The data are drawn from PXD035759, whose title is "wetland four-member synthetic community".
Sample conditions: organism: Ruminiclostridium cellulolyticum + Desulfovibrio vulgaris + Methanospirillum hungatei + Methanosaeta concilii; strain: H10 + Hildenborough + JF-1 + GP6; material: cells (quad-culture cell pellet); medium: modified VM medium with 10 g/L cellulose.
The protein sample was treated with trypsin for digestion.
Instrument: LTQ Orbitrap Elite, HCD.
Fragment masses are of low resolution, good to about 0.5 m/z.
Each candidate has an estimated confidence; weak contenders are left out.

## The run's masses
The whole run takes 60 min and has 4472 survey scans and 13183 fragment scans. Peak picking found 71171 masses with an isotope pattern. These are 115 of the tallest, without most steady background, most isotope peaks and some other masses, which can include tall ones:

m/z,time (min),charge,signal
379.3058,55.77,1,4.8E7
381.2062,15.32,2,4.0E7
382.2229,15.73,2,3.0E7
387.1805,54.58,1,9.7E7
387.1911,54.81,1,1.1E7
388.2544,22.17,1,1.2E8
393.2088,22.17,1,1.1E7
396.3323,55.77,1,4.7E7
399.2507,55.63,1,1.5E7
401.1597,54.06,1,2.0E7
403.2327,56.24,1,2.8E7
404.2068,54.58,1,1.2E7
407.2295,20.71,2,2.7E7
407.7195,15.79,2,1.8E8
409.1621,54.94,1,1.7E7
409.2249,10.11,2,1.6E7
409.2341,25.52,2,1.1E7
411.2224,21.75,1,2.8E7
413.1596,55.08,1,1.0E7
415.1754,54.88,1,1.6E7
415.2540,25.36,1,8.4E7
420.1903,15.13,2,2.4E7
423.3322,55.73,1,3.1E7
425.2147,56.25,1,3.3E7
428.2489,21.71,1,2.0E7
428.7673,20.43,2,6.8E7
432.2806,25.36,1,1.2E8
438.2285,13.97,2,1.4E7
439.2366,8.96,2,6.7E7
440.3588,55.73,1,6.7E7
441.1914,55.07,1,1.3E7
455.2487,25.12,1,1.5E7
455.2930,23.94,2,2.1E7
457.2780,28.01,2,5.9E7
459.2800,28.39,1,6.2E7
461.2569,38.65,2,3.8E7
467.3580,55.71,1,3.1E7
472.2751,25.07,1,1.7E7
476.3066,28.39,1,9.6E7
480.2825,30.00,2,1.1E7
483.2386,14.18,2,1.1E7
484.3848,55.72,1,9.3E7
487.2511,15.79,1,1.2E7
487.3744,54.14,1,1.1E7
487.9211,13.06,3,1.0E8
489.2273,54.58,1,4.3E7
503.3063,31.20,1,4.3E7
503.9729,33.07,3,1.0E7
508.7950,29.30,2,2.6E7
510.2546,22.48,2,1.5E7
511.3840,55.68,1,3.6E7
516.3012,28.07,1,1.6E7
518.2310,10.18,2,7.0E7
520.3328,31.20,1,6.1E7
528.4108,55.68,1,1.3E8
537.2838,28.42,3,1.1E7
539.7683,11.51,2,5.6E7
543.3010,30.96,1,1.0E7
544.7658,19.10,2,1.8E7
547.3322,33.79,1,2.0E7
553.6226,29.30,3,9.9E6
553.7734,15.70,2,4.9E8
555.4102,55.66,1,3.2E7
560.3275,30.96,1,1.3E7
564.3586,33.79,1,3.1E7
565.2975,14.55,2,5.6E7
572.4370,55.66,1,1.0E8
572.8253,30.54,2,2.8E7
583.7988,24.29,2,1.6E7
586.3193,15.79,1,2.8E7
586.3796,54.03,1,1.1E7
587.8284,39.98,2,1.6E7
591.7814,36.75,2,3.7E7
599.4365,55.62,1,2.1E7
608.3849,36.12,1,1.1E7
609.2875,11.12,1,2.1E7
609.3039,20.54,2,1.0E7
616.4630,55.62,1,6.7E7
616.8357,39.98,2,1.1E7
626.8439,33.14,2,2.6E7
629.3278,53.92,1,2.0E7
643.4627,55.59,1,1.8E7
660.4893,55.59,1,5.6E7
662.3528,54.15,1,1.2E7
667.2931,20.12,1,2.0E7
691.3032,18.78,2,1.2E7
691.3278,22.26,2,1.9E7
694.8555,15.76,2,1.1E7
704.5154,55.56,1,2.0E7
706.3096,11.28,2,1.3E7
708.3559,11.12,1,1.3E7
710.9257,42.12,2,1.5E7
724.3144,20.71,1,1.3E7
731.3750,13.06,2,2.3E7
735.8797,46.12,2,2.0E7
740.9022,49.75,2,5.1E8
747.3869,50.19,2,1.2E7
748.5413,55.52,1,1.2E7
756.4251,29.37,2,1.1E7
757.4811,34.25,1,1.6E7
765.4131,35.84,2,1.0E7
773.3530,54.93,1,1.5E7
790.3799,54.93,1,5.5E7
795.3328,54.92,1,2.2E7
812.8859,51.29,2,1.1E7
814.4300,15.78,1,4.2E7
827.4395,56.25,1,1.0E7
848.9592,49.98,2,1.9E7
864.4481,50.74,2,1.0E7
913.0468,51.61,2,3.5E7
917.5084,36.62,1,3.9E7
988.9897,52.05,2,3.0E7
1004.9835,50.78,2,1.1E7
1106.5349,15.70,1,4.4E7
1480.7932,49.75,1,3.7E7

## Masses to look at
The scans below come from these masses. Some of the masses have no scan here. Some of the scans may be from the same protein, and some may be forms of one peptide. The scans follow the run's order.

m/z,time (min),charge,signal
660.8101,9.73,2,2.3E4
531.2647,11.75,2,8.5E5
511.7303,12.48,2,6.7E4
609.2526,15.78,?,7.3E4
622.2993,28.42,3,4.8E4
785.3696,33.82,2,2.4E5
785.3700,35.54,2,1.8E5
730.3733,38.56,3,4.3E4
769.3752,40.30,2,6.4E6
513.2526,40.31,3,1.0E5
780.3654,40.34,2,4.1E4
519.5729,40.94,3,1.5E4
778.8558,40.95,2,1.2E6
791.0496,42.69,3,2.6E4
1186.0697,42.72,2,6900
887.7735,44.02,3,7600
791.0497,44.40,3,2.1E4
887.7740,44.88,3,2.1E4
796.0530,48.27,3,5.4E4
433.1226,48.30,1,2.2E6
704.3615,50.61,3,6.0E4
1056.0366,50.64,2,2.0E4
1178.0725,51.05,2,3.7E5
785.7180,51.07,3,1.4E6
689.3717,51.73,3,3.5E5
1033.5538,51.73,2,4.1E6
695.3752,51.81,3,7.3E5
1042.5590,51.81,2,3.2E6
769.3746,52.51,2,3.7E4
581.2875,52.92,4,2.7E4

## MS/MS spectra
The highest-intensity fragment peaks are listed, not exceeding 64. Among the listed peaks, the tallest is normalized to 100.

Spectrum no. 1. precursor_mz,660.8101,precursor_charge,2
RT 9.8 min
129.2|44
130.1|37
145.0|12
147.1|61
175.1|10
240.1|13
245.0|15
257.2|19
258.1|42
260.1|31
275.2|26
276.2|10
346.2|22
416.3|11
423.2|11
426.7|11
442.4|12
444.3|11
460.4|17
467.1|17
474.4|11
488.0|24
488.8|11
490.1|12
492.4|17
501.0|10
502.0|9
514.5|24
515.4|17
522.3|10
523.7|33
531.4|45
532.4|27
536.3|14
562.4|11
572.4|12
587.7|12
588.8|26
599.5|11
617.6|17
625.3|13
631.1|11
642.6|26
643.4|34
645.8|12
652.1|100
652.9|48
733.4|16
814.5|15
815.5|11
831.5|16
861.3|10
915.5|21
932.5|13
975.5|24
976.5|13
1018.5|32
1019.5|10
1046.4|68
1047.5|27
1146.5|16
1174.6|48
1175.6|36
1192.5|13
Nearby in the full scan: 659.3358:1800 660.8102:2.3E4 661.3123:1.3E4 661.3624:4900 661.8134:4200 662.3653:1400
Fragment annotation: y1 = 147.1 | y2 = 275.2 | y3 = 346.2 | y4 = 460.4 | y7 = 831.5 | y7++ = 416.3 | y8 = 932.5 | y8++ = 467.1 | y9++ = 531.4 | y10++ = 588.8 | y11++ = 617.6 | b2 = 145.0 | b3 = 260.1 | b5 = 490.1 | b7 = 733.4 | b8 = 861.3 | b9 = 975.5 | b10 = 1046.4 | b10++ = 523.7 | b11 = 1174.6 | y1-H2O = 129.2 | y2-H2O = 257.2 | y4-H2O = 442.4 | y7-NH3 = 814.5 | y8-NH3 = 915.5 | a11 = 1146.5 | precursor-H2O++ = 652.1 | b9 13C = 976.5 | b10 13C = 1047.5 | b11 13C = 1175.6
Candidate: SGDETSRQNAQK
Est. probability: 99%

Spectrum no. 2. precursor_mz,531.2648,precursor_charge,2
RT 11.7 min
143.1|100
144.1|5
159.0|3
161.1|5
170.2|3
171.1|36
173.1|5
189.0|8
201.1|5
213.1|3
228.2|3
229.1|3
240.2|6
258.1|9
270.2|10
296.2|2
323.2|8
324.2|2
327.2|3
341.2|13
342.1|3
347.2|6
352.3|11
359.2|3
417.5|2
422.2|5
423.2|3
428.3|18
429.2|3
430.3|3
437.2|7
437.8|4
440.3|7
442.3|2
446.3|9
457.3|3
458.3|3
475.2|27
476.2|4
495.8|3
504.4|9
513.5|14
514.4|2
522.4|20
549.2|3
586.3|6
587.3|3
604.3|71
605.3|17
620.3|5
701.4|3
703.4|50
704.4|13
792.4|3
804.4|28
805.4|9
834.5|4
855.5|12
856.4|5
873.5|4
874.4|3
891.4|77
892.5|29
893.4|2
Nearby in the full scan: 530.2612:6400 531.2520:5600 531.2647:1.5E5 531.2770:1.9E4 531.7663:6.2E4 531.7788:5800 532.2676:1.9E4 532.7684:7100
Fragment annotation: y3 = 347.2 | y4 = 475.2 | y5 = 604.3 | y6 = 703.4 | y6++ = 352.3 | y7 = 804.4 | y8 = 891.4 | y8++ = 446.3 | b2 = 171.1 | b3 = 258.1 | b4 = 359.2 | b5 = 458.3 | y2-H2O = 173.1 | y4-H2O = 457.3 | y5-H2O = 586.3 | y8-H2O = 873.5 | b3-H2O = 240.2 | b4-H2O = 341.2 | b5-H2O = 440.3 | a2 = 143.1 | precursor-H2O++ = 522.4 | y4 13C = 476.2 | y5 13C = 605.3 | y6 13C = 704.4 | y7 13C = 805.4 | y8 13C = 892.5
Candidate: GISTVEQRGD
Est. probability: 99%

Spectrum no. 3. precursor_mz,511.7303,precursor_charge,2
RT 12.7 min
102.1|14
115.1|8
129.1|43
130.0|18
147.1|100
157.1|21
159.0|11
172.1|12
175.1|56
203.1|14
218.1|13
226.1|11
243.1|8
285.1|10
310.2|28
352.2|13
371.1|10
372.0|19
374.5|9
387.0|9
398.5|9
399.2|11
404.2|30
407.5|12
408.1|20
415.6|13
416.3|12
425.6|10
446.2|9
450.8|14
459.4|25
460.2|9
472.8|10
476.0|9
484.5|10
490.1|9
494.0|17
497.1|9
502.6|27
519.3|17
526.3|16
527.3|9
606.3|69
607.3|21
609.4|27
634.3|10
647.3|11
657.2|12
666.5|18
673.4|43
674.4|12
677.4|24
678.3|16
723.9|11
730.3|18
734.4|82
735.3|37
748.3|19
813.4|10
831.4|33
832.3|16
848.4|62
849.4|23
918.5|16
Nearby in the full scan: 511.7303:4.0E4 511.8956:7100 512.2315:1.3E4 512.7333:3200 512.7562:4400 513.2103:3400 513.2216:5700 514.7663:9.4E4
Fragment annotation: y2 = 218.1 | y3 = 404.2 | y4 = 519.3 | y5 = 606.3 | y6 = 677.4 | y7 = 734.4 | y8 = 848.4 | b2 = 175.1 | y1-H2O = 129.1 | b2-H2O = 157.1 | b5-H2O = 399.2 | a2 or y1 = 147.1 | Imm-W = 159.0 | y5 13C = 607.3 | y7 13C = 735.3 | y8 13C = 849.4
Candidate: SSNGASDWAK
Est. probability: 99%

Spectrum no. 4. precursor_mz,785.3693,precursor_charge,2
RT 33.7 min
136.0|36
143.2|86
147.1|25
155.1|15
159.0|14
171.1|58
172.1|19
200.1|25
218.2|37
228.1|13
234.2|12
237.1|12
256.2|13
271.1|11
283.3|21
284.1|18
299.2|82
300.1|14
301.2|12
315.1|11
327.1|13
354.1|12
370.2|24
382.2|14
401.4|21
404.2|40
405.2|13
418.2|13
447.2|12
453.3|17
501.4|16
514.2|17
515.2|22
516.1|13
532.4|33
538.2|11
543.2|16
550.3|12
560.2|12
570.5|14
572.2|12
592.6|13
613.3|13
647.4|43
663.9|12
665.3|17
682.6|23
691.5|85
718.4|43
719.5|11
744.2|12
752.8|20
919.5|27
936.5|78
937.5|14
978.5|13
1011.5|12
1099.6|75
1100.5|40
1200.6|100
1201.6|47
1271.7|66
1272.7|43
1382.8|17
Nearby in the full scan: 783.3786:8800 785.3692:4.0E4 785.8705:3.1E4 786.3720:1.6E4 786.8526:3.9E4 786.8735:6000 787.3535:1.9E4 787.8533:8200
Fragment annotation: y1 = 147.1 | y2 = 218.2 | y3 = 404.2 | y4 = 532.4 | y5 = 647.4 | y6 = 718.4 | y7 = 936.5 | y8 = 1099.6 | y8++ = 550.3 | y9 = 1200.6 | y10 = 1271.7 | b2 = 171.1 | b3 = 299.2 | b4 = 370.2 | y2-H2O = 200.1 | y4-H2O = 514.2 | y4-NH3 = 515.2 | b5-H2O = 453.3 | a2 = 143.2 | a3 = 271.1 | Imm-Y = 136.0 | y3 13C = 405.2 | y6 13C = 719.5 | y7 13C = 937.5 | y8 13C = 1100.5 | y9 13C = 1201.6 | y10 13C = 1272.7
Candidate: AVQATYW[Dioxidation]ADQWAK
Est. probability: 90%

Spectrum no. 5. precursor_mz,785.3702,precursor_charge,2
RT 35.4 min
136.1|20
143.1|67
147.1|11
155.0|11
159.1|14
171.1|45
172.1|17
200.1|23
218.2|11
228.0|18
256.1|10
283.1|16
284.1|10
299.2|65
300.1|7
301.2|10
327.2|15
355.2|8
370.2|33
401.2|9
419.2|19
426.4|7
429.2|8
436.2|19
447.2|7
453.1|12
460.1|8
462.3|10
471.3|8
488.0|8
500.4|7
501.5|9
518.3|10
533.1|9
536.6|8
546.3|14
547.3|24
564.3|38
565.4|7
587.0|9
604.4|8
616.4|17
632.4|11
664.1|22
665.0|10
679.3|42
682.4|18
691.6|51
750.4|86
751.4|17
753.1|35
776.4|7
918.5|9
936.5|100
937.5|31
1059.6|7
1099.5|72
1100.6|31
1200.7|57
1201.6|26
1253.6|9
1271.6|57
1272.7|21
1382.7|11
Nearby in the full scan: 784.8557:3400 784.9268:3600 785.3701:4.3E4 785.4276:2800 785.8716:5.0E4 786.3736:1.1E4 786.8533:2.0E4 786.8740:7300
The same precursor as scan 4, but 2 min later. A modification may sit on another residue here, which would move the fragments between the two sites. The peaks in common include scan 4's b3, b4, y1, y2, y7, y8, y9 and y10.
Fragment annotation: y1 = 147.1 | y2 = 218.2 | y3 = 436.2 | y4 = 564.3 | y5 = 679.3 | y6 = 750.4 | y7 = 936.5 | y8 = 1099.5 | y9 = 1200.7 | y10 = 1271.6 | b2 = 171.1 | b3 = 299.2 | b4 = 370.2 | b5 = 471.3 | y2-H2O = 200.1 | y3-NH3 = 419.2 | y4-H2O = 546.3 | y4-NH3 = 547.3 | y7-H2O = 918.5 | y10-H2O = 1253.6 | y11-NH3 = 1382.7 | b5-H2O = 453.1 | b6-H2O = 616.4 | a2 = 143.1 | precursor-H2O++ = 776.4 | Imm-Y = 136.1 | Imm-W = 159.1 | y4 13C = 565.4 | y6 13C = 751.4 | y7 13C = 937.5 | y8 13C = 1100.6 | y9 13C = 1201.6 | y10 13C = 1272.7
Candidate: AVQATYWADQW[Dioxidation]AK
Est. probability: 90%

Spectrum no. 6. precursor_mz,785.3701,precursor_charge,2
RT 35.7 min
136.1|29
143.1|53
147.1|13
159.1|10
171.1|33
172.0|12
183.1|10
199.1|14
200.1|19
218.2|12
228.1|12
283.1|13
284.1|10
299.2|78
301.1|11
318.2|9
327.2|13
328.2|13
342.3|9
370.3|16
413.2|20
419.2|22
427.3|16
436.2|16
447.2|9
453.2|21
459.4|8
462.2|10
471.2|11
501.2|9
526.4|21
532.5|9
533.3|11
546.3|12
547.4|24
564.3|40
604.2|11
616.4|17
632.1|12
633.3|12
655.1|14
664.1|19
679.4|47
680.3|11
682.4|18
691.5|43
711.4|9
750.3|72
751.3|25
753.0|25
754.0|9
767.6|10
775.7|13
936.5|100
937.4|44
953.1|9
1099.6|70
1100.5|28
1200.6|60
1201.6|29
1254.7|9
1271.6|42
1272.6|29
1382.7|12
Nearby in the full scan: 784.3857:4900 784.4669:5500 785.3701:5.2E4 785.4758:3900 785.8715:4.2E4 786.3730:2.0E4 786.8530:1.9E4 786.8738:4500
The same precursor as scan 5 and at about the same time. Shared peaks include scan 5's y3, y4, y5, y6, y7, y8, y9 and y10.
Fragment annotation: y1 = 147.1 | y2 = 218.2 | y3 = 436.2 | y4 = 564.3 | y5 = 679.4 | y6 = 750.3 | y7 = 936.5 | y8 = 1099.6 | y9 = 1200.6 | y10 = 1271.6 | b2 = 171.1 | b3 = 299.2 | b4 = 370.3 | b5 = 471.2 | y4-H2O = 546.3 | y4-NH3 = 547.4 | y11-H2O++ = 691.5 | b5-H2O = 453.2 | b6-H2O = 616.4 | a2 = 143.1 | a4 = 342.3 | Imm-Y = 136.1 | Imm-W = 159.1 | y5 13C = 680.3 | y6 13C = 751.3 | y7 13C = 937.4 | y8 13C = 1100.5 | y9 13C = 1201.6 | y10 13C = 1272.6
Candidate: AVQATYWADQW[Dioxidation]AK
Est. probability: 90%

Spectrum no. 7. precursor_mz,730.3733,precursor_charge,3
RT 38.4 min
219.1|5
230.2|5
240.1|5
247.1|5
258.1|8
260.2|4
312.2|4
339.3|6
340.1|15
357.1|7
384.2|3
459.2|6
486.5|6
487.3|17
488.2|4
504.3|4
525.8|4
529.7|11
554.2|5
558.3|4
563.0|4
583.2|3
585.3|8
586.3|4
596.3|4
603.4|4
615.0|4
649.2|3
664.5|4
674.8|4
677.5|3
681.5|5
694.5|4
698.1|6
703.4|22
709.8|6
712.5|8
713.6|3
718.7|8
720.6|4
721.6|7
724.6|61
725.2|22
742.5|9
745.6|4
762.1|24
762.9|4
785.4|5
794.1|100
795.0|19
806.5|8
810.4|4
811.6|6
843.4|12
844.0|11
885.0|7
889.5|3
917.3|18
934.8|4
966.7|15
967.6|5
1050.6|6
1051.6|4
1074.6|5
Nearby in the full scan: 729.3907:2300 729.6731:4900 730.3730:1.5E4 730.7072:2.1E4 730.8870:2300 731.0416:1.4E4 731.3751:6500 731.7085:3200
Fragment annotation: y2 = 260.2 | y7 = 742.5 | y8 = 889.5 | y10 = 1074.6 | y12++ = 681.5 | y14++ = 745.6 | y15++ = 794.1 | y16++ = 843.4 | y17++ = 917.3 | y18++ = 966.7 | b2 = 258.1 | b3 = 357.1 | b4 = 504.3 | b5 = 603.4 | b10++ = 558.3 | b2-H2O = 240.1 | b3-H2O = 339.3 | b3-NH3 = 340.1 | b4-NH3 = 487.3 | b5-H2O = 585.3 | b8-H2O = 810.4 | a2 = 230.2 | y15+++ or y10-NH3++ = 529.7 | b4-NH3 13C = 488.2
Candidate: QEVFVPAGWTGKM[Oxidation]PNGDVIK
Est. probability: 98%

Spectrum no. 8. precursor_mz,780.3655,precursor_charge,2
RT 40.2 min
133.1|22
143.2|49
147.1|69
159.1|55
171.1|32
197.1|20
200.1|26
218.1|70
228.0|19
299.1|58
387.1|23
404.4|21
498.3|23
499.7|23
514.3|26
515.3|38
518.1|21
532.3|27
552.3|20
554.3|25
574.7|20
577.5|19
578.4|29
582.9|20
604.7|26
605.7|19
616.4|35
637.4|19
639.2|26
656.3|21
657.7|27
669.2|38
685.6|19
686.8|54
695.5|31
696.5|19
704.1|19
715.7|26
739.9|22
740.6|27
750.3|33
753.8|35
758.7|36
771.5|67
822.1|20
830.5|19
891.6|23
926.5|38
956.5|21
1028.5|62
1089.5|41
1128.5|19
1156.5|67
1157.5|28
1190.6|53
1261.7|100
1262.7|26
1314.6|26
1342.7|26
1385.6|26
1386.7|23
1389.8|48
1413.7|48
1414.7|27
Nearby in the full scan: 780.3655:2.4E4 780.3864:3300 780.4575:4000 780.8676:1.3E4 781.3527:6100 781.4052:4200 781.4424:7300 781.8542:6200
Compared with scan 4, this peptide measures about 10.01 Da lighter. Shared peaks include scan 4's b2, b3, y1, y2, y3 and y4. Moved by the same mass: scan 4's y7 to 926.5, y8 to 1089.5, y9 to 1190.6, y10 to 1261.7.
Fragment annotation: y1 = 147.1 | y2 = 218.1 | y3 = 404.4 | y4 = 532.3 | y5 = 669.2 | y6 = 740.6 | y7 = 926.5 | y8 = 1089.5 | y9 = 1190.6 | y10 = 1261.7 | y11 = 1389.8 | y11++ = 695.5 | b2 = 171.1 | b3 = 299.1 | b8 = 891.6 | b9 = 1028.5 | b10 = 1156.5 | b11 = 1342.7 | b12 = 1413.7 | y2-H2O = 200.1 | y4-H2O = 514.3 | b6-H2O = 616.4 | a2 = 143.2 | a11 = 1314.6 | precursor-H2O++ = 771.5 | Imm-W = 159.1 | b10 13C = 1157.5 | y10 13C = 1262.7 | b12 13C = 1414.7
Candidate: AVQATYWADQWAK, carrying a sodium ion in place of a proton (+21.982 Da) at an undetermined site
Est. probability: 90%

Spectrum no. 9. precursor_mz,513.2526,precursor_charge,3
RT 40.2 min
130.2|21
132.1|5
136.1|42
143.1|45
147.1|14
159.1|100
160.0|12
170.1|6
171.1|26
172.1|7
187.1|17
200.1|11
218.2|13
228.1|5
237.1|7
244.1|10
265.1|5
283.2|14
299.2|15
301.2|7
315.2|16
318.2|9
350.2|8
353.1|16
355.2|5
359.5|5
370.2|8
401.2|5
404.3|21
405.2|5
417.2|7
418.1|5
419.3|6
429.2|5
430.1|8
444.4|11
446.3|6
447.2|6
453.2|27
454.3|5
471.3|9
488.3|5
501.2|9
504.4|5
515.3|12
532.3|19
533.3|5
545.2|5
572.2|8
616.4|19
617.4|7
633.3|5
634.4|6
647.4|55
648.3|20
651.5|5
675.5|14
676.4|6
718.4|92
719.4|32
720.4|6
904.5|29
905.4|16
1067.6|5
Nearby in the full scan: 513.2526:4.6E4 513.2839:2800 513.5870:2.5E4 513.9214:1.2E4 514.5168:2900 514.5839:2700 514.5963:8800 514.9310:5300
Compared with scan 8, this peptide measures about 21.98 Da lighter. Shared peaks include scan 8's b2, b3, y1, y2, y3 and y4. Shifted by that mass: that scan's y5 to 647.4, y6 to 718.4, y7 to 904.5, y8 to 1067.6.
Fragment annotation: y1 = 147.1 | y2 = 218.2 | y3 = 404.3 | y4 = 532.3 | y5 = 647.4 | y6 = 718.4 | y7 = 904.5 | y8 = 1067.6 | b2 = 171.1 | b3 = 299.2 | b4 = 370.2 | b5 = 471.3 | b6 = 634.4 | b8++ = 446.3 | y2-H2O = 200.1 | y4-NH3 = 515.3 | y11-H2O++ = 675.5 | b6-H2O = 616.4 | a2 = 143.1 | y7++ or b5-H2O = 453.2 | Imm-Y = 136.1 | Imm-W = 159.1 | y3 13C = 405.2 | y4 13C = 533.3 | b6-H2O 13C = 617.4 | y5 13C = 648.3 | y6 13C = 719.4 | y7 13C = 905.4
Candidate: AVQATYWADQWAK
Est. probability: 99%

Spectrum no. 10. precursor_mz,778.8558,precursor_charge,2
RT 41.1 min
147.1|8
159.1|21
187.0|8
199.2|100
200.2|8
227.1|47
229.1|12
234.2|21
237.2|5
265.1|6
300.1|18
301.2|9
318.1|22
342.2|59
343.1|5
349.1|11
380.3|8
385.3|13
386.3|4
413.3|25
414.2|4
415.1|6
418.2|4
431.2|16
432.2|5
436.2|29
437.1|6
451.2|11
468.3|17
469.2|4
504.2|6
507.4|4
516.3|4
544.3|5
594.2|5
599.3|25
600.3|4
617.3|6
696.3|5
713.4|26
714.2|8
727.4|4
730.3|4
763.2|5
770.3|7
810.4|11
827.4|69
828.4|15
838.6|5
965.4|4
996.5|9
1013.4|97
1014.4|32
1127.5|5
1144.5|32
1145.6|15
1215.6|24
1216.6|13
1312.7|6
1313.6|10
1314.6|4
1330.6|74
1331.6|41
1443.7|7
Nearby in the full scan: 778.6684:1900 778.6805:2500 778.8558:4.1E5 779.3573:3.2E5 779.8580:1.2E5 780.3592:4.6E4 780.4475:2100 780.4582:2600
Fragment annotation: y1 = 147.1 | y2 = 234.2 | y3 = 349.1 | y4 = 436.2 | y5 = 599.3 | y6 = 713.4 | y7 = 827.4 | y8 = 1013.4 | y8++ = 507.4 | y9 = 1144.5 | y10 = 1215.6 | y11 = 1330.6 | y12 = 1443.7 | b2 = 227.1 | b3 = 342.2 | b4 = 413.3 | b5 = 544.3 | b6 = 730.3 | y4-H2O = 418.2 | y6-NH3 = 696.3 | y7-NH3 = 810.4 | y8-NH3 = 996.5 | y9-NH3 = 1127.5 | y11-NH3 = 1313.6 | a2 = 199.2 | a4 = 385.3 | a5 = 516.3 | Imm-W = 159.1 | y4 13C = 437.1 | y5 13C = 600.3 | y6 13C = 714.2 | y7 13C = 828.4 | y8 13C = 1014.4 | y9 13C = 1145.6 | y10 13C = 1216.6 | y11-NH3 13C = 1314.6 | y11 13C = 1331.6
Candidate: LLDAMWNNYSDSK
Est. probability: 99%

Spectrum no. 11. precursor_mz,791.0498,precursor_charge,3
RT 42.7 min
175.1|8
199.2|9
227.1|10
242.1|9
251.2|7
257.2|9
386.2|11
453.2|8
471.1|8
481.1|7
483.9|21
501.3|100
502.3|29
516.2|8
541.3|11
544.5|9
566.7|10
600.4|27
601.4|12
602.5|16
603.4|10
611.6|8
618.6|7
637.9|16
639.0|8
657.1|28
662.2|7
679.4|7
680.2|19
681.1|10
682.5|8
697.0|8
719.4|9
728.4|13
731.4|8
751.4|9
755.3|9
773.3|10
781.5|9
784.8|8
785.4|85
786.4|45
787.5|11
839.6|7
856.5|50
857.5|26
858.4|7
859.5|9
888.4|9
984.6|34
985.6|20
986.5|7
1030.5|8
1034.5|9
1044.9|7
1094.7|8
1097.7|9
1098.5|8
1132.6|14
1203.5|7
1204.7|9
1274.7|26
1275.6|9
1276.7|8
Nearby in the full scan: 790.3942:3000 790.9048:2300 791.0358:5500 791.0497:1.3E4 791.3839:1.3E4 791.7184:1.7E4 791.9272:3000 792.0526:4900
Fragment annotation: y1 = 175.1 | y4 = 501.3 | y4++ = 251.2 | y5 = 600.4 | y6 = 728.4 | y8 = 856.5 | y9 = 984.6 | y10 = 1097.7 | b4 = 471.1 | b9 = 1132.6 | b10 = 1203.5 | b10++ = 602.5 | b11 = 1274.7 | b11++ = 637.9 | y3-H2O = 386.2 | y8-NH3 = 839.6 | y12-H2O++ = 611.6 | b2-H2O = 227.1 | b4-H2O = 453.2 | y7 or b6 = 785.4 | y4 13C = 502.3 | y5 13C = 601.4 | y8 13C = 857.5 | y9 13C = 985.6 | b11 13C = 1275.6
Candidate: Q[Deamidated]DPEWQTM[Oxidation]VAALQAGQVPTQR
Est. probability: 95%

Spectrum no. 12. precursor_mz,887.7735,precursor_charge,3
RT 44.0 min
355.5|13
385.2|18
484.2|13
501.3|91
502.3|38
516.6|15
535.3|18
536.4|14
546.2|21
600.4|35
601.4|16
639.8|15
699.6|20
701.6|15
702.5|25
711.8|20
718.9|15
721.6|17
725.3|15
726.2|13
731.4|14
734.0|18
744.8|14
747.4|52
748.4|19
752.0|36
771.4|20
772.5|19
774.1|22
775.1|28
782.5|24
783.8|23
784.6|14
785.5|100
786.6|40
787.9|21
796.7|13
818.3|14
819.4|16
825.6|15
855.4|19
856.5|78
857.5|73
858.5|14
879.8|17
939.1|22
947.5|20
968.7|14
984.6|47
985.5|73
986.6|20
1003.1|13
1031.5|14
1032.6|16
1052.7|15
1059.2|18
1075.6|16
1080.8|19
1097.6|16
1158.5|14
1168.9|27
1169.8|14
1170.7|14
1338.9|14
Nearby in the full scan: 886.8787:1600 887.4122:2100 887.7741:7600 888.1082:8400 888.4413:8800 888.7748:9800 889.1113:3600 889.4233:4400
Relative to scan 11, the neutral mass is about 290.17 Da heavier. Shared peaks include scan 11's y4, y5, y8, y9 and y10. Moved by the same mass, divided by the ion's charge: scan 11's b10++ to 747.4 (b12++ here).
Fragment annotation: y4 = 501.3 | y5 = 600.4 | y7 = 785.5 | y8 = 856.5 | y9 = 984.6 | y10 = 1097.6 | y13 = 1338.9 | b4 = 535.3 | b7 = 947.5 | b8 = 1075.6 | b11++ = 711.8 | b12++ = 747.4 | b16++ = 939.1 | b18++ = 1031.5 | y4 13C = 502.3 | y5 13C = 601.4 | y7 13C = 786.6
Candidate: YKQDPEWQTM[Oxidation]VAALQAGQVPTQR
Est. probability: 99%

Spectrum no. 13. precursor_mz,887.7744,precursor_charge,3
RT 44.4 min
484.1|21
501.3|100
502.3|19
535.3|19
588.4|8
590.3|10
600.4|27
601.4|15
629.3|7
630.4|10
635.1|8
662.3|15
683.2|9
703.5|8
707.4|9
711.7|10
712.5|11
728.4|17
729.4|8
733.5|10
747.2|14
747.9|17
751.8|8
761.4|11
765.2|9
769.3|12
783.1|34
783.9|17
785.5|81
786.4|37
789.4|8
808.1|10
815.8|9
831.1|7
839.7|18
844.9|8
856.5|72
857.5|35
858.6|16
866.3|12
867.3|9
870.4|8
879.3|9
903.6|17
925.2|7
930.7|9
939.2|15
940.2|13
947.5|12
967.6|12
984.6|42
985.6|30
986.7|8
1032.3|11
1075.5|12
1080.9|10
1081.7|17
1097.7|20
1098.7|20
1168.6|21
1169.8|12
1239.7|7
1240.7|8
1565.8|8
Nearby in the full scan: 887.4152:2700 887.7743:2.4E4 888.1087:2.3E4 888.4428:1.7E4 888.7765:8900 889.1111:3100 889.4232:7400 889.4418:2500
Same precursor as scan 12 and at about the same time. Shared peaks include scan 12's b12++, b16++, y4, y5, y7, y8, y9 and y10.
Fragment annotation: y4 = 501.3 | y5 = 600.4 | y6 = 728.4 | y7 = 785.5 | y8 = 856.5 | y9 = 984.6 | y10 = 1097.7 | y11 = 1168.6 | y12 = 1239.7 | b4 = 535.3 | b6 = 761.4 | b7 = 947.5 | b8 = 1075.5 | b10++ = 662.3 | b12++ = 747.2 | b13++ = 783.1 | b14++ = 839.7 | b15++ = 903.6 | b16++ = 939.2 | y22-H2O++ = 1240.7 | b17++ or y9-NH3 = 967.6 | y4 13C = 502.3 | y6 13C = 729.4 | y7 13C = 786.4 | y8 13C = 857.5 | y9 13C = 985.6 | y11 13C = 1169.8
Candidate: YKQDPEWQTM[Oxidation]VAALQAGQVPTQR
Est. probability: 99%

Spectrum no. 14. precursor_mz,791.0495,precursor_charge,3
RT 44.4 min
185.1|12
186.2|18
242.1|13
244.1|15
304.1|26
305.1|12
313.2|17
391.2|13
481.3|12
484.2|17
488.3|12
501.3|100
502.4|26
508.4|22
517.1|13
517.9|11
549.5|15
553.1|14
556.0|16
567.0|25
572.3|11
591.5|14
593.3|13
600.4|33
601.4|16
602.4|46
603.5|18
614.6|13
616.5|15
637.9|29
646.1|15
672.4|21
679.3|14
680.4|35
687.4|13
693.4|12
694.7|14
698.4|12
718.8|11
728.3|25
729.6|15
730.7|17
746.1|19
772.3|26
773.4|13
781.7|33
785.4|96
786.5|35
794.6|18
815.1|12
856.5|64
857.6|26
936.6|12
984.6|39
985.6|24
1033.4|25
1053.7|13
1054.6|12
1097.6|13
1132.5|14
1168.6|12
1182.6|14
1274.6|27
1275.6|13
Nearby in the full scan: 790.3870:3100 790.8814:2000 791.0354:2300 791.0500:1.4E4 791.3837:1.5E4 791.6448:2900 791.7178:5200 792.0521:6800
Same precursor as scan 11, but 2 min later. A modification may sit on another residue here, which would move the fragments between the two sites. The peaks in common include that scan's b11, b11++, y4, y5, y6, y8, y9 and y10.
Fragment annotation: y4 = 501.3 | y5 = 600.4 | y6 = 728.3 | y7 = 785.4 | y8 = 856.5 | y9 = 984.6 | y10 = 1097.6 | y10++ = 549.5 | y11 = 1168.6 | b2 = 244.1 | b8 = 1033.4 | b9 = 1132.5 | b10++ = 602.4 | b11 = 1274.6 | b11++ = 637.9 | b12++ = 694.7 | b10-H2O++ = 593.3 | a3 = 313.2 | y4 13C = 502.4 | y5 13C = 601.4 | y7 13C = 786.5 | y8 13C = 857.6 | y9 13C = 985.6 | b11 13C = 1275.6
Candidate: QDPEWQ[Deamidated]TM[Oxidation]VAALQAGQVPTQR
Est. probability: 60%
Other possibilities: Q[Deamidated]DPEWQTM[Oxidation]VAALQAGQVPTQR [30%]

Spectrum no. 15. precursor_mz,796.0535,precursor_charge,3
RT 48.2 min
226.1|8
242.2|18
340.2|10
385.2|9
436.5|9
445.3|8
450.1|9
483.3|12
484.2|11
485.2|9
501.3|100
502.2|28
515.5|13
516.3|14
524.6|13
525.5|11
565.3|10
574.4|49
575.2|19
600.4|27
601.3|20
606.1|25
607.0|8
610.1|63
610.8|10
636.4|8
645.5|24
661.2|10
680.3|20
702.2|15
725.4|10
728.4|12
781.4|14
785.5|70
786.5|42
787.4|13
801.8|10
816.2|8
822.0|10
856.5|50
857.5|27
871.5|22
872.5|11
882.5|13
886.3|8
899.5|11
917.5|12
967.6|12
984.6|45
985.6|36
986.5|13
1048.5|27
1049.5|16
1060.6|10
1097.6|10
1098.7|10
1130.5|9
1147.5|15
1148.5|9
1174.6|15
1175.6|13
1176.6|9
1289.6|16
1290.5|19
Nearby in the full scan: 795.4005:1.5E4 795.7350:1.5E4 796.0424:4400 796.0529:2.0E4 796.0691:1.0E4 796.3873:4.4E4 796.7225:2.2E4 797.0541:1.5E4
Compared with scan 11, the neutral mass is about 15.01 Da heavier. Recurring here: that scan's y4, y5, y6, y8, y9 and y10. Moved by the same mass, divided by the ion's charge: that scan's b9 to 1147.5, b10++ to 610.1, b11 to 1289.6, b11++ to 645.5.
Fragment annotation: y4 = 501.3 | y5 = 600.4 | y6 = 728.4 | y7 = 785.5 | y8 = 856.5 | y9 = 984.6 | y10 = 1097.6 | b7 = 917.5 | b8 = 1048.5 | b9 = 1147.5 | b9++ = 574.4 | b10++ = 610.1 | b11 = 1289.6 | b11++ = 645.5 | y4-H2O = 483.3 | y9-NH3 = 967.6 | b2-H2O = 226.1 | b7-H2O = 899.5 | b9-NH3 = 1130.5 | b11-H2O++ = 636.4 | y4 13C = 502.2 | y7 13C = 786.5 | y8 13C = 857.5 | y9 13C = 985.6 | b8 13C = 1049.5 | b9 13C = 1148.5
Candidate: QDPEW[Dioxidation]QTMVAALQAGQVPTQR
Est. probability: 55%

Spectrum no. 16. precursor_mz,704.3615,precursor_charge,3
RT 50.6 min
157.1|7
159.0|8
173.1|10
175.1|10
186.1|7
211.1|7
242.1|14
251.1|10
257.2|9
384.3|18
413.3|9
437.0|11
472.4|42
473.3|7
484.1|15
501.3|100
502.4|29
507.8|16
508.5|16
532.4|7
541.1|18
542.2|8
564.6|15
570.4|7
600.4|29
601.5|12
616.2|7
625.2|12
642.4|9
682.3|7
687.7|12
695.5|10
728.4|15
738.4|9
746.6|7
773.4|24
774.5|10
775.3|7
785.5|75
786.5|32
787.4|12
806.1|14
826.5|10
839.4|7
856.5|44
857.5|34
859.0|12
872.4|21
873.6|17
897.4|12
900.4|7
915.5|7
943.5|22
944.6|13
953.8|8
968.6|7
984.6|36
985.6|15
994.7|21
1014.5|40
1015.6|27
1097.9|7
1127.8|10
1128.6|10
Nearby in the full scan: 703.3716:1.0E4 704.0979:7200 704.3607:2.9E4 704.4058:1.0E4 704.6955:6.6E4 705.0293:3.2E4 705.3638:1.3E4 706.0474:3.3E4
Compared with scan 12, this peptide measures about 550.24 Da lighter. The peaks in common include scan 12's y4, y5, y7, y8 and y9. Shifted by that mass, divided by the ion's charge: that scan's b12++ to 472.4 (b8++ here).
Fragment annotation: y1 = 175.1 | y4 = 501.3 | y5 = 600.4 | y6 = 728.4 | y7 = 785.5 | y8 = 856.5 | y9 = 984.6 | b3 = 413.3 | b5 = 642.4 | b6 = 773.4 | b7 = 872.4 | b8++ = 472.4 | b9 = 1014.5 | b9++ = 507.8 | b10++ = 564.6 | b15++ = 806.1 | y1-H2O = 157.1 | b5-NH3 = 625.2 | a8 = 915.5 | Imm-W = 159.0 | y4 13C = 502.4 | y5 13C = 601.5 | b6 13C = 774.5 | y7 13C = 786.5 | y9 13C = 985.6 | b9 13C = 1015.6
Candidate: PEWQTMVAALQAGQVPTQR
Est. probability: 99%

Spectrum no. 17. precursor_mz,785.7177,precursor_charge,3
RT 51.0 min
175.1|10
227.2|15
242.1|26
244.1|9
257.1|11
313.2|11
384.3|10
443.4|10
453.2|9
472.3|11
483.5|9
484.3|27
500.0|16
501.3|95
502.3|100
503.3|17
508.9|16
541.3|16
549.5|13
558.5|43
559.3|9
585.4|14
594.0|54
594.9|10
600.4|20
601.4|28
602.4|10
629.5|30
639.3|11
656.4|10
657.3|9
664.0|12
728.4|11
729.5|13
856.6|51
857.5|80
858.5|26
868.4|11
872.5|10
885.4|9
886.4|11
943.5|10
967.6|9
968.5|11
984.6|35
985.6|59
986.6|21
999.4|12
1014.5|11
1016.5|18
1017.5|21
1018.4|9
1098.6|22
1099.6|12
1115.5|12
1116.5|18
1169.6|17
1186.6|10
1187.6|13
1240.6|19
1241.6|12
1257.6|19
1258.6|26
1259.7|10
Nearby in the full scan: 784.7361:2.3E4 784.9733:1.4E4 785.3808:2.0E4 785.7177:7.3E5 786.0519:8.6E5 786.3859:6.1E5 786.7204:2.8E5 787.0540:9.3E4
Fragment annotation: y1 = 175.1 | y4 = 501.3 | y5 = 600.4 | y6 = 729.5 | y8 = 857.5 | y9 = 985.6 | y11 = 1169.6 | y11++ = 585.4 | y17++ = 943.5 | b2 = 244.1 | b5 = 656.4 | b7 = 885.4 | b8 = 1016.5 | b9 = 1115.5 | b9++ = 558.5 | b10 = 1186.6 | b10++ = 594.0 | b11 = 1257.6 | b11++ = 629.5 | y4-NH3 = 484.3 | y9-NH3 = 968.5 | b4-NH3 = 453.2 | b5-NH3 = 639.3 | b7-NH3 = 868.4 | b8-NH3 = 999.4 | a3 = 313.2 | y9-H2O or b18-H2O++ = 967.6 | y10 or b9-NH3 = 1098.6 | y12 or b11-NH3 = 1240.6 | y8 13C = 858.5 | y9 13C = 986.6
Candidate: QDPEWQTMVAALQAGQ[Deamidated]VPTQR
Est. probability: 45%
Other possibilities: QDPEWQTMVAALQ[Deamidated]AGQVPTQR [25%]; QDPEWQTMVAALQAGQVPTQ[Deamidated]R [20%]

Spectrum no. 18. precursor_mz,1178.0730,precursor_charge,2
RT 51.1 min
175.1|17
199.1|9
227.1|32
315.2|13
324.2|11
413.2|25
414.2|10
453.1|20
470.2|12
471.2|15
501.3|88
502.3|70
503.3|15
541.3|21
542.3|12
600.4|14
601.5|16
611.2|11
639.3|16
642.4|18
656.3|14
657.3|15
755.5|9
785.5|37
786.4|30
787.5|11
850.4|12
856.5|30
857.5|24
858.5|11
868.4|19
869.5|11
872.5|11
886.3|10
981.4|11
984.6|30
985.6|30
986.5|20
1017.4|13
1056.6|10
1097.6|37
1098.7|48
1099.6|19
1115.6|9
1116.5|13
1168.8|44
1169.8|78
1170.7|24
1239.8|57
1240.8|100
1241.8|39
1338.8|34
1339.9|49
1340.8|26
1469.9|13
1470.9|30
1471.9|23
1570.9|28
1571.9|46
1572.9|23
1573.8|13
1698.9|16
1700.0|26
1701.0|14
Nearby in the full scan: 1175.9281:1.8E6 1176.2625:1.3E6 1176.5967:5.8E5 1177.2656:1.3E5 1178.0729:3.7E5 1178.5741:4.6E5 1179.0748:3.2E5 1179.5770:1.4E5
Relative to scan 11, the neutral mass is about 16.00 Da lighter. The peaks in common include scan 11's y1, y4, y5, y8, y9 and y10. Shifted by that mass: scan 11's b9 to 1116.5.
Fragment annotation: y1 = 175.1 | y4 = 501.3 | y5 = 600.4 | y7 = 785.5 | y8 = 856.5 | y9 = 984.6 | y10 = 1097.6 | y11 = 1168.8 | y12 = 1239.8 | y13 = 1338.8 | y14 = 1469.9 | y16 = 1700.0 | y19++ = 1056.6 | b4 = 470.2 | b5 = 656.3 | b7 = 886.3 | b8 = 1017.4 | b9 = 1116.5 | b2-NH3 = 227.1 | b3-NH3 = 324.2 | b4-NH3 = 453.1 | b5-NH3 = 639.3 | b7-H2O = 868.4 | b9-H2O = 1098.7 | y15 or b14 = 1570.9 | y16 13C = 1701.0
Candidate: QDPEWQ[Deamidated]TMVAALQAGQVPTQR
Est. probability: 70%
Other possibilities: Q[Deamidated]DPEWQTMVAALQAGQVPTQR [20%]

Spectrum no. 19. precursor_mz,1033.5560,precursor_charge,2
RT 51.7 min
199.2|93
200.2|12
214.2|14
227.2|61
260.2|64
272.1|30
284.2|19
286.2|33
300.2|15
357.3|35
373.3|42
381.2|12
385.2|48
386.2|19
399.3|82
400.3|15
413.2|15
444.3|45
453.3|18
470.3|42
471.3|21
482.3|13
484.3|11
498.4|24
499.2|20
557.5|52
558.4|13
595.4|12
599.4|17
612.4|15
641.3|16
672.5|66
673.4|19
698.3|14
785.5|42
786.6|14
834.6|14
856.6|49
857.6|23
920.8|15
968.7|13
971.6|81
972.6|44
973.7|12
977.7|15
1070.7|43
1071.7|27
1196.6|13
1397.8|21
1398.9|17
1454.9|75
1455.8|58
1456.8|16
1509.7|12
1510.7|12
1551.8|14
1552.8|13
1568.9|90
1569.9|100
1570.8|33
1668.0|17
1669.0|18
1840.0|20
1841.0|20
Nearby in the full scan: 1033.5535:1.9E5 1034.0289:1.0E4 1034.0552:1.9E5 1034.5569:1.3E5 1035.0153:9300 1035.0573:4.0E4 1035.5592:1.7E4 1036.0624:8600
Fragment annotation: y2 = 260.2 | y3 = 373.3 | y4 = 444.3 | y5 = 557.5 | y6 = 672.5 | y8 = 856.6 | y9 = 971.6 | y10 = 1070.7 | y13 = 1397.8 | y14 = 1454.9 | y15 = 1568.9 | y16 = 1668.0 | y16++ = 834.6 | y18 = 1840.0 | y18++ = 920.8 | b2 = 227.2 | b3 = 284.2 | b4 = 399.3 | b5 = 498.4 | b6 = 612.4 | b15 = 1509.7 | y15-NH3 = 1551.8 | b4-H2O = 381.2 | b6-NH3 = 595.4 | a2 = 199.2 | a5 = 470.3 | a7 = 641.3 | b4 13C = 400.3 | y5 13C = 558.4 | y6 13C = 673.4 | y8 13C = 857.6 | y9 13C = 972.6 | y10 13C = 1071.7 | y13 13C = 1398.9 | y14 13C = 1455.8 | b15 13C = 1510.7 | y15-NH3 13C = 1552.8 | y15 13C = 1569.9 | y16 13C = 1669.0 | y18 13C = 1841.0
Candidate: LLGDVNGD[Dehydrated]ETVDAIDLAILK
Est. probability: 45%
Other possibilities: LLGDVNGDE[Dehydrated]TVDAIDLAILK [25%]; LLGDVNGDET[Dehydrated]VDAIDLAILK [15%]

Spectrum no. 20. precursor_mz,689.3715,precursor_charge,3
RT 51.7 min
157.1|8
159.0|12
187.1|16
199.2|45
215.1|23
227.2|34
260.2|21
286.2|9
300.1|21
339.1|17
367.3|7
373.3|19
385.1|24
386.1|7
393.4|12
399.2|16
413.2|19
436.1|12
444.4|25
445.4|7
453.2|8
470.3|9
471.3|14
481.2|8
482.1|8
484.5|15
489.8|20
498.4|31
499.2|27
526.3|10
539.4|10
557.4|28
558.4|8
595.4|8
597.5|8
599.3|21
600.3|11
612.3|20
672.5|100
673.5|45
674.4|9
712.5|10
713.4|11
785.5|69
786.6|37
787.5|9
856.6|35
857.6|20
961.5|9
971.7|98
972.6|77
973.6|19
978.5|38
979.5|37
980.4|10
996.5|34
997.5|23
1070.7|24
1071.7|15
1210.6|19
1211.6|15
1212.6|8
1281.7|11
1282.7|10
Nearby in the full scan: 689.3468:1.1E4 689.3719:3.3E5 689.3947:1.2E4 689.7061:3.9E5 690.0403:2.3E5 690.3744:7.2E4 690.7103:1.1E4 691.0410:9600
Fragment annotation: y2 = 260.2 | y3 = 373.3 | y4 = 444.4 | y5 = 557.4 | y6 = 672.5 | y7 = 785.5 | y7++ = 393.4 | y8 = 856.6 | y9 = 971.7 | y10 = 1070.7 | b2 = 227.2 | b4 = 399.2 | b5 = 498.4 | b6 = 612.3 | b10 = 996.5 | b12 = 1210.6 | b13 = 1281.7 | b6-NH3 = 595.4 | b10-H2O = 978.5 | b10-H2O++ = 489.8 | a2 = 199.2 | a5 = 470.3 | y5-H2O or b11-H2O++ = 539.4 | y4 13C = 445.4 | y5 13C = 558.4 | y6 13C = 673.5 | y7 13C = 786.6 | y8 13C = 857.6 | y9 13C = 972.6 | b10 13C = 997.5 | y10 13C = 1071.7 | b12 13C = 1211.6 | b13 13C = 1282.7
Candidate: LLGDVNGD[Dehydrated]ETVDAIDLAILK
Est. probability: 45%
Other possibilities: LLGDVNGDE[Dehydrated]TVDAIDLAILK [25%]; LLGDVNGDET[Dehydrated]VDAIDLAILK [15%]

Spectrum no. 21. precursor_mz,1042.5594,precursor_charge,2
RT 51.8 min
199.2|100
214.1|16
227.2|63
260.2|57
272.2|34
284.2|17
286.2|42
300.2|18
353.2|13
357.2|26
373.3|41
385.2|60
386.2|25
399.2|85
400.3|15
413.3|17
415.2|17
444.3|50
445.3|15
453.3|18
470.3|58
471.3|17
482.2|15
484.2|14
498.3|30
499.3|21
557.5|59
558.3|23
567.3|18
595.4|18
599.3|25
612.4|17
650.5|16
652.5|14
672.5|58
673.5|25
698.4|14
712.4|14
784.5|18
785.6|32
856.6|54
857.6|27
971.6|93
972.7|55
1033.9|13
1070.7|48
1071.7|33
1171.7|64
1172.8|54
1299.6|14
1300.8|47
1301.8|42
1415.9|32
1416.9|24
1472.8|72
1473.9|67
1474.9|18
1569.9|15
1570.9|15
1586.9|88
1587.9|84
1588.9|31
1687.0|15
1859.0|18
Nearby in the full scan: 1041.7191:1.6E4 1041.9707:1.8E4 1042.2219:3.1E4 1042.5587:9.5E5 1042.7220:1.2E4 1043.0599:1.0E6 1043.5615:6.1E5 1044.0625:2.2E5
Fragment annotation: y2 = 260.2 | y3 = 373.3 | y4 = 444.3 | y5 = 557.5 | y6 = 672.5 | y7 = 785.6 | y8 = 856.6 | y9 = 971.6 | y10 = 1070.7 | y11 = 1171.7 | y12 = 1300.8 | y13 = 1415.9 | y14 = 1472.8 | y15 = 1586.9 | b2 = 227.2 | b3 = 284.2 | b4 = 399.2 | b5 = 498.3 | b6 = 612.4 | b8 = 784.5 | b13 = 1299.6 | y15-NH3 = 1569.9 | b6-NH3 = 595.4 | b7-NH3 = 652.5 | a2 = 199.2 | a5 = 470.3 | precursor-H2O++ = 1033.9 | b4 13C = 400.3 | y4 13C = 445.3 | y5 13C = 558.3 | y6 13C = 673.5 | y8 13C = 857.6 | y9 13C = 972.7 | y10 13C = 1071.7 | y11 13C = 1172.8 | y12 13C = 1301.8 | y13 13C = 1416.9 | y14 13C = 1473.9 | y15-NH3 13C = 1570.9 | y15 13C = 1587.9
Candidate: LLGDVNGDETVDAIDLAILK
Est. probability: 99%

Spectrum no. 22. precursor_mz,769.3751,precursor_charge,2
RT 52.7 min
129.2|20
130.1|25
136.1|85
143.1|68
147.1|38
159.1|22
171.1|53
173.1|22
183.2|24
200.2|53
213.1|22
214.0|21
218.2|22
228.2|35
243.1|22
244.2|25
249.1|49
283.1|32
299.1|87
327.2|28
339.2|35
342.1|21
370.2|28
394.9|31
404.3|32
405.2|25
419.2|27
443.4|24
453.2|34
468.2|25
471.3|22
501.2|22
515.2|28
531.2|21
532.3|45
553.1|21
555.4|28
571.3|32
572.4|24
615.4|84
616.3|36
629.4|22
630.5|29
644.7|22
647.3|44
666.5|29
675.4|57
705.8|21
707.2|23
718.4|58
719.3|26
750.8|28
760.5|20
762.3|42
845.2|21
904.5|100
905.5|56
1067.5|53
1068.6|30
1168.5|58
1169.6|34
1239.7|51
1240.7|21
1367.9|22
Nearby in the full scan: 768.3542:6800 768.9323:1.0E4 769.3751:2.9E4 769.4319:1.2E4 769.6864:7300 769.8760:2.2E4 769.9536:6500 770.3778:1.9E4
Same neutral mass as scan 9, at another charge, but 12 min later. Shared peaks include scan 9's y1, y2, y3, y4, y5, y6, y7 and y8.
Fragment annotation: y1 = 147.1 | y2 = 218.2 | y3 = 404.3 | y4 = 532.3 | y5 = 647.3 | y6 = 718.4 | y7 = 904.5 | y8 = 1067.5 | y9 = 1168.5 | y10 = 1239.7 | b2 = 171.1 | b3 = 299.1 | b4 = 370.2 | b5 = 471.3 | y1-H2O = 129.2 | y1-NH3 = 130.1 | y2-H2O = 200.2 | a2 = 143.1 | a4 = 342.1 | b5-H2O or y7++ = 453.2 | precursor-H2O++ = 760.5 | Imm-Y = 136.1 | Imm-W = 159.1 | y6 13C = 719.3 | y7 13C = 905.5 | y8 13C = 1068.6 | y9 13C = 1169.6 | y10 13C = 1240.7
Candidate: AVQATYWADQWAK
Est. probability: 99%

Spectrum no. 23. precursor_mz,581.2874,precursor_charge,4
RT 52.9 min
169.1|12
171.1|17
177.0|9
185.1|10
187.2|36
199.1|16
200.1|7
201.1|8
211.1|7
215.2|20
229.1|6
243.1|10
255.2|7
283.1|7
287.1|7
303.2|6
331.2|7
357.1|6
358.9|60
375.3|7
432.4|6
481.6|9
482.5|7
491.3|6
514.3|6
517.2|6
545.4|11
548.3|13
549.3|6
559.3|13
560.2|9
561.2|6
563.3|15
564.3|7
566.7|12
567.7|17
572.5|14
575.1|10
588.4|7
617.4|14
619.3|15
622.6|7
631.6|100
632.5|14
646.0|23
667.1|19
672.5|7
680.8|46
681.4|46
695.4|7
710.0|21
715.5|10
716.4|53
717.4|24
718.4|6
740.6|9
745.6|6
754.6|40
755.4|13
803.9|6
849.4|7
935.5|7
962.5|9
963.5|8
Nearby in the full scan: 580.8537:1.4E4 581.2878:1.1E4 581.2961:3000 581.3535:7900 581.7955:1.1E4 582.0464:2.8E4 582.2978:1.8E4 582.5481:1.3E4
Fragment annotation: y4 = 491.3 | y5 = 548.3 | y6 = 619.3 | y7 = 716.4 | y7++ = 358.9 | y9 = 962.5 | y16+++ = 617.4 | b9++ = 566.7 | b10++ = 631.6 | b11++ = 680.8 | b12++ = 754.6 | b13++ = 803.9 | y2-NH3 = 187.2 | y3-H2O = 287.1 | y5 13C = 549.3
Candidate: GDYHRFLDQEVFVPAGWTGK
Est. probability: 99%

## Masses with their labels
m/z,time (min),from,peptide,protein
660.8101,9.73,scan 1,SGDETSRQNAQK,celCCF
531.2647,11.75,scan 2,GISTVEQRGD,celCCF
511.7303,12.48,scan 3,SSNGASDWAK,celCCF
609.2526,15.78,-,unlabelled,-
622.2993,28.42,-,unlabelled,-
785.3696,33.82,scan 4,AVQATYW[Dioxidation]ADQWAK,celCCF
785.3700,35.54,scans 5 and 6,AVQATYWADQW[Dioxidation]AK,celCCF
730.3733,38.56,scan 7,QEVFVPAGWTGKM[Oxidation]PNGDVIK,celCCF
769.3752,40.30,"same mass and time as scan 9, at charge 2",AVQATYWADQWAK,celCCF
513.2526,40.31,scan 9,AVQATYWADQWAK,celCCF
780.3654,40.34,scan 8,AVQATYWADQWAK + a sodium ion in place of a proton (+21.982 Da) (site open),celCCF
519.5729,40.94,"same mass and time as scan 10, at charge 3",LLDAMWNNYSDSK,celCCF
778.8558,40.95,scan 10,LLDAMWNNYSDSK,celCCF
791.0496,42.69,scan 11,Q[Deamidated]DPEWQTM[Oxidation]VAALQAGQVPTQR,celCCF
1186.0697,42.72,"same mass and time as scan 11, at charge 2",Q[Deamidated]DPEWQTM[Oxidation]VAALQAGQVPTQR,celCCF
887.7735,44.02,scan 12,YKQDPEWQTM[Oxidation]VAALQAGQVPTQR,celCCF
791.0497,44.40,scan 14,QDPEWQ[Deamidated]TM[Oxidation]VAALQAGQVPTQR (site uncertain),celCCF
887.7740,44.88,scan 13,YKQDPEWQTM[Oxidation]VAALQAGQVPTQR,celCCF
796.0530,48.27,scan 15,QDPEW[Dioxidation]QTMVAALQAGQVPTQR (uncertain),"celCCF, if the peptide is right"
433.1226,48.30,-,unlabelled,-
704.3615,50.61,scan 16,PEWQTMVAALQAGQVPTQR,celCCF
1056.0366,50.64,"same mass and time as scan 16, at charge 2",PEWQTMVAALQAGQVPTQR,celCCF
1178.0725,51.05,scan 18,QDPEWQ[Deamidated]TMVAALQAGQVPTQR (site uncertain),celCCF
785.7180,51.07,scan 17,QDPEWQTMVAALQAGQ[Deamidated]VPTQR (site uncertain),celCCF
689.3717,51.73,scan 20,LLGDVNGD[Dehydrated]ETVDAIDLAILK (site uncertain),celCCF
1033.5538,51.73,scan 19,LLGDVNGD[Dehydrated]ETVDAIDLAILK (site uncertain),celCCF
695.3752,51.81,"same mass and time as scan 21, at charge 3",LLGDVNGDETVDAIDLAILK,celCCF
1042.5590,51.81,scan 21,LLGDVNGDETVDAIDLAILK,celCCF
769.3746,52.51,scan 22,AVQATYWADQWAK,celCCF
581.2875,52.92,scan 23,GDYHRFLDQEVFVPAGWTGK,celCCF

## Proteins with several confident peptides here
- Scans 1, 2, 3, 4, 5, 6, 7, 8, 9, 10, 11, 12, 13, 14, 16, 17, 18, 19, 20, 21, 22 and 23: 11 peptides of Endoglucanase F (celCCF, P37698). These scans cover residues 264-276, 371-380, 541-601, 613-635 and 664-683 of its 722 residues. Scan 15 may belong here too.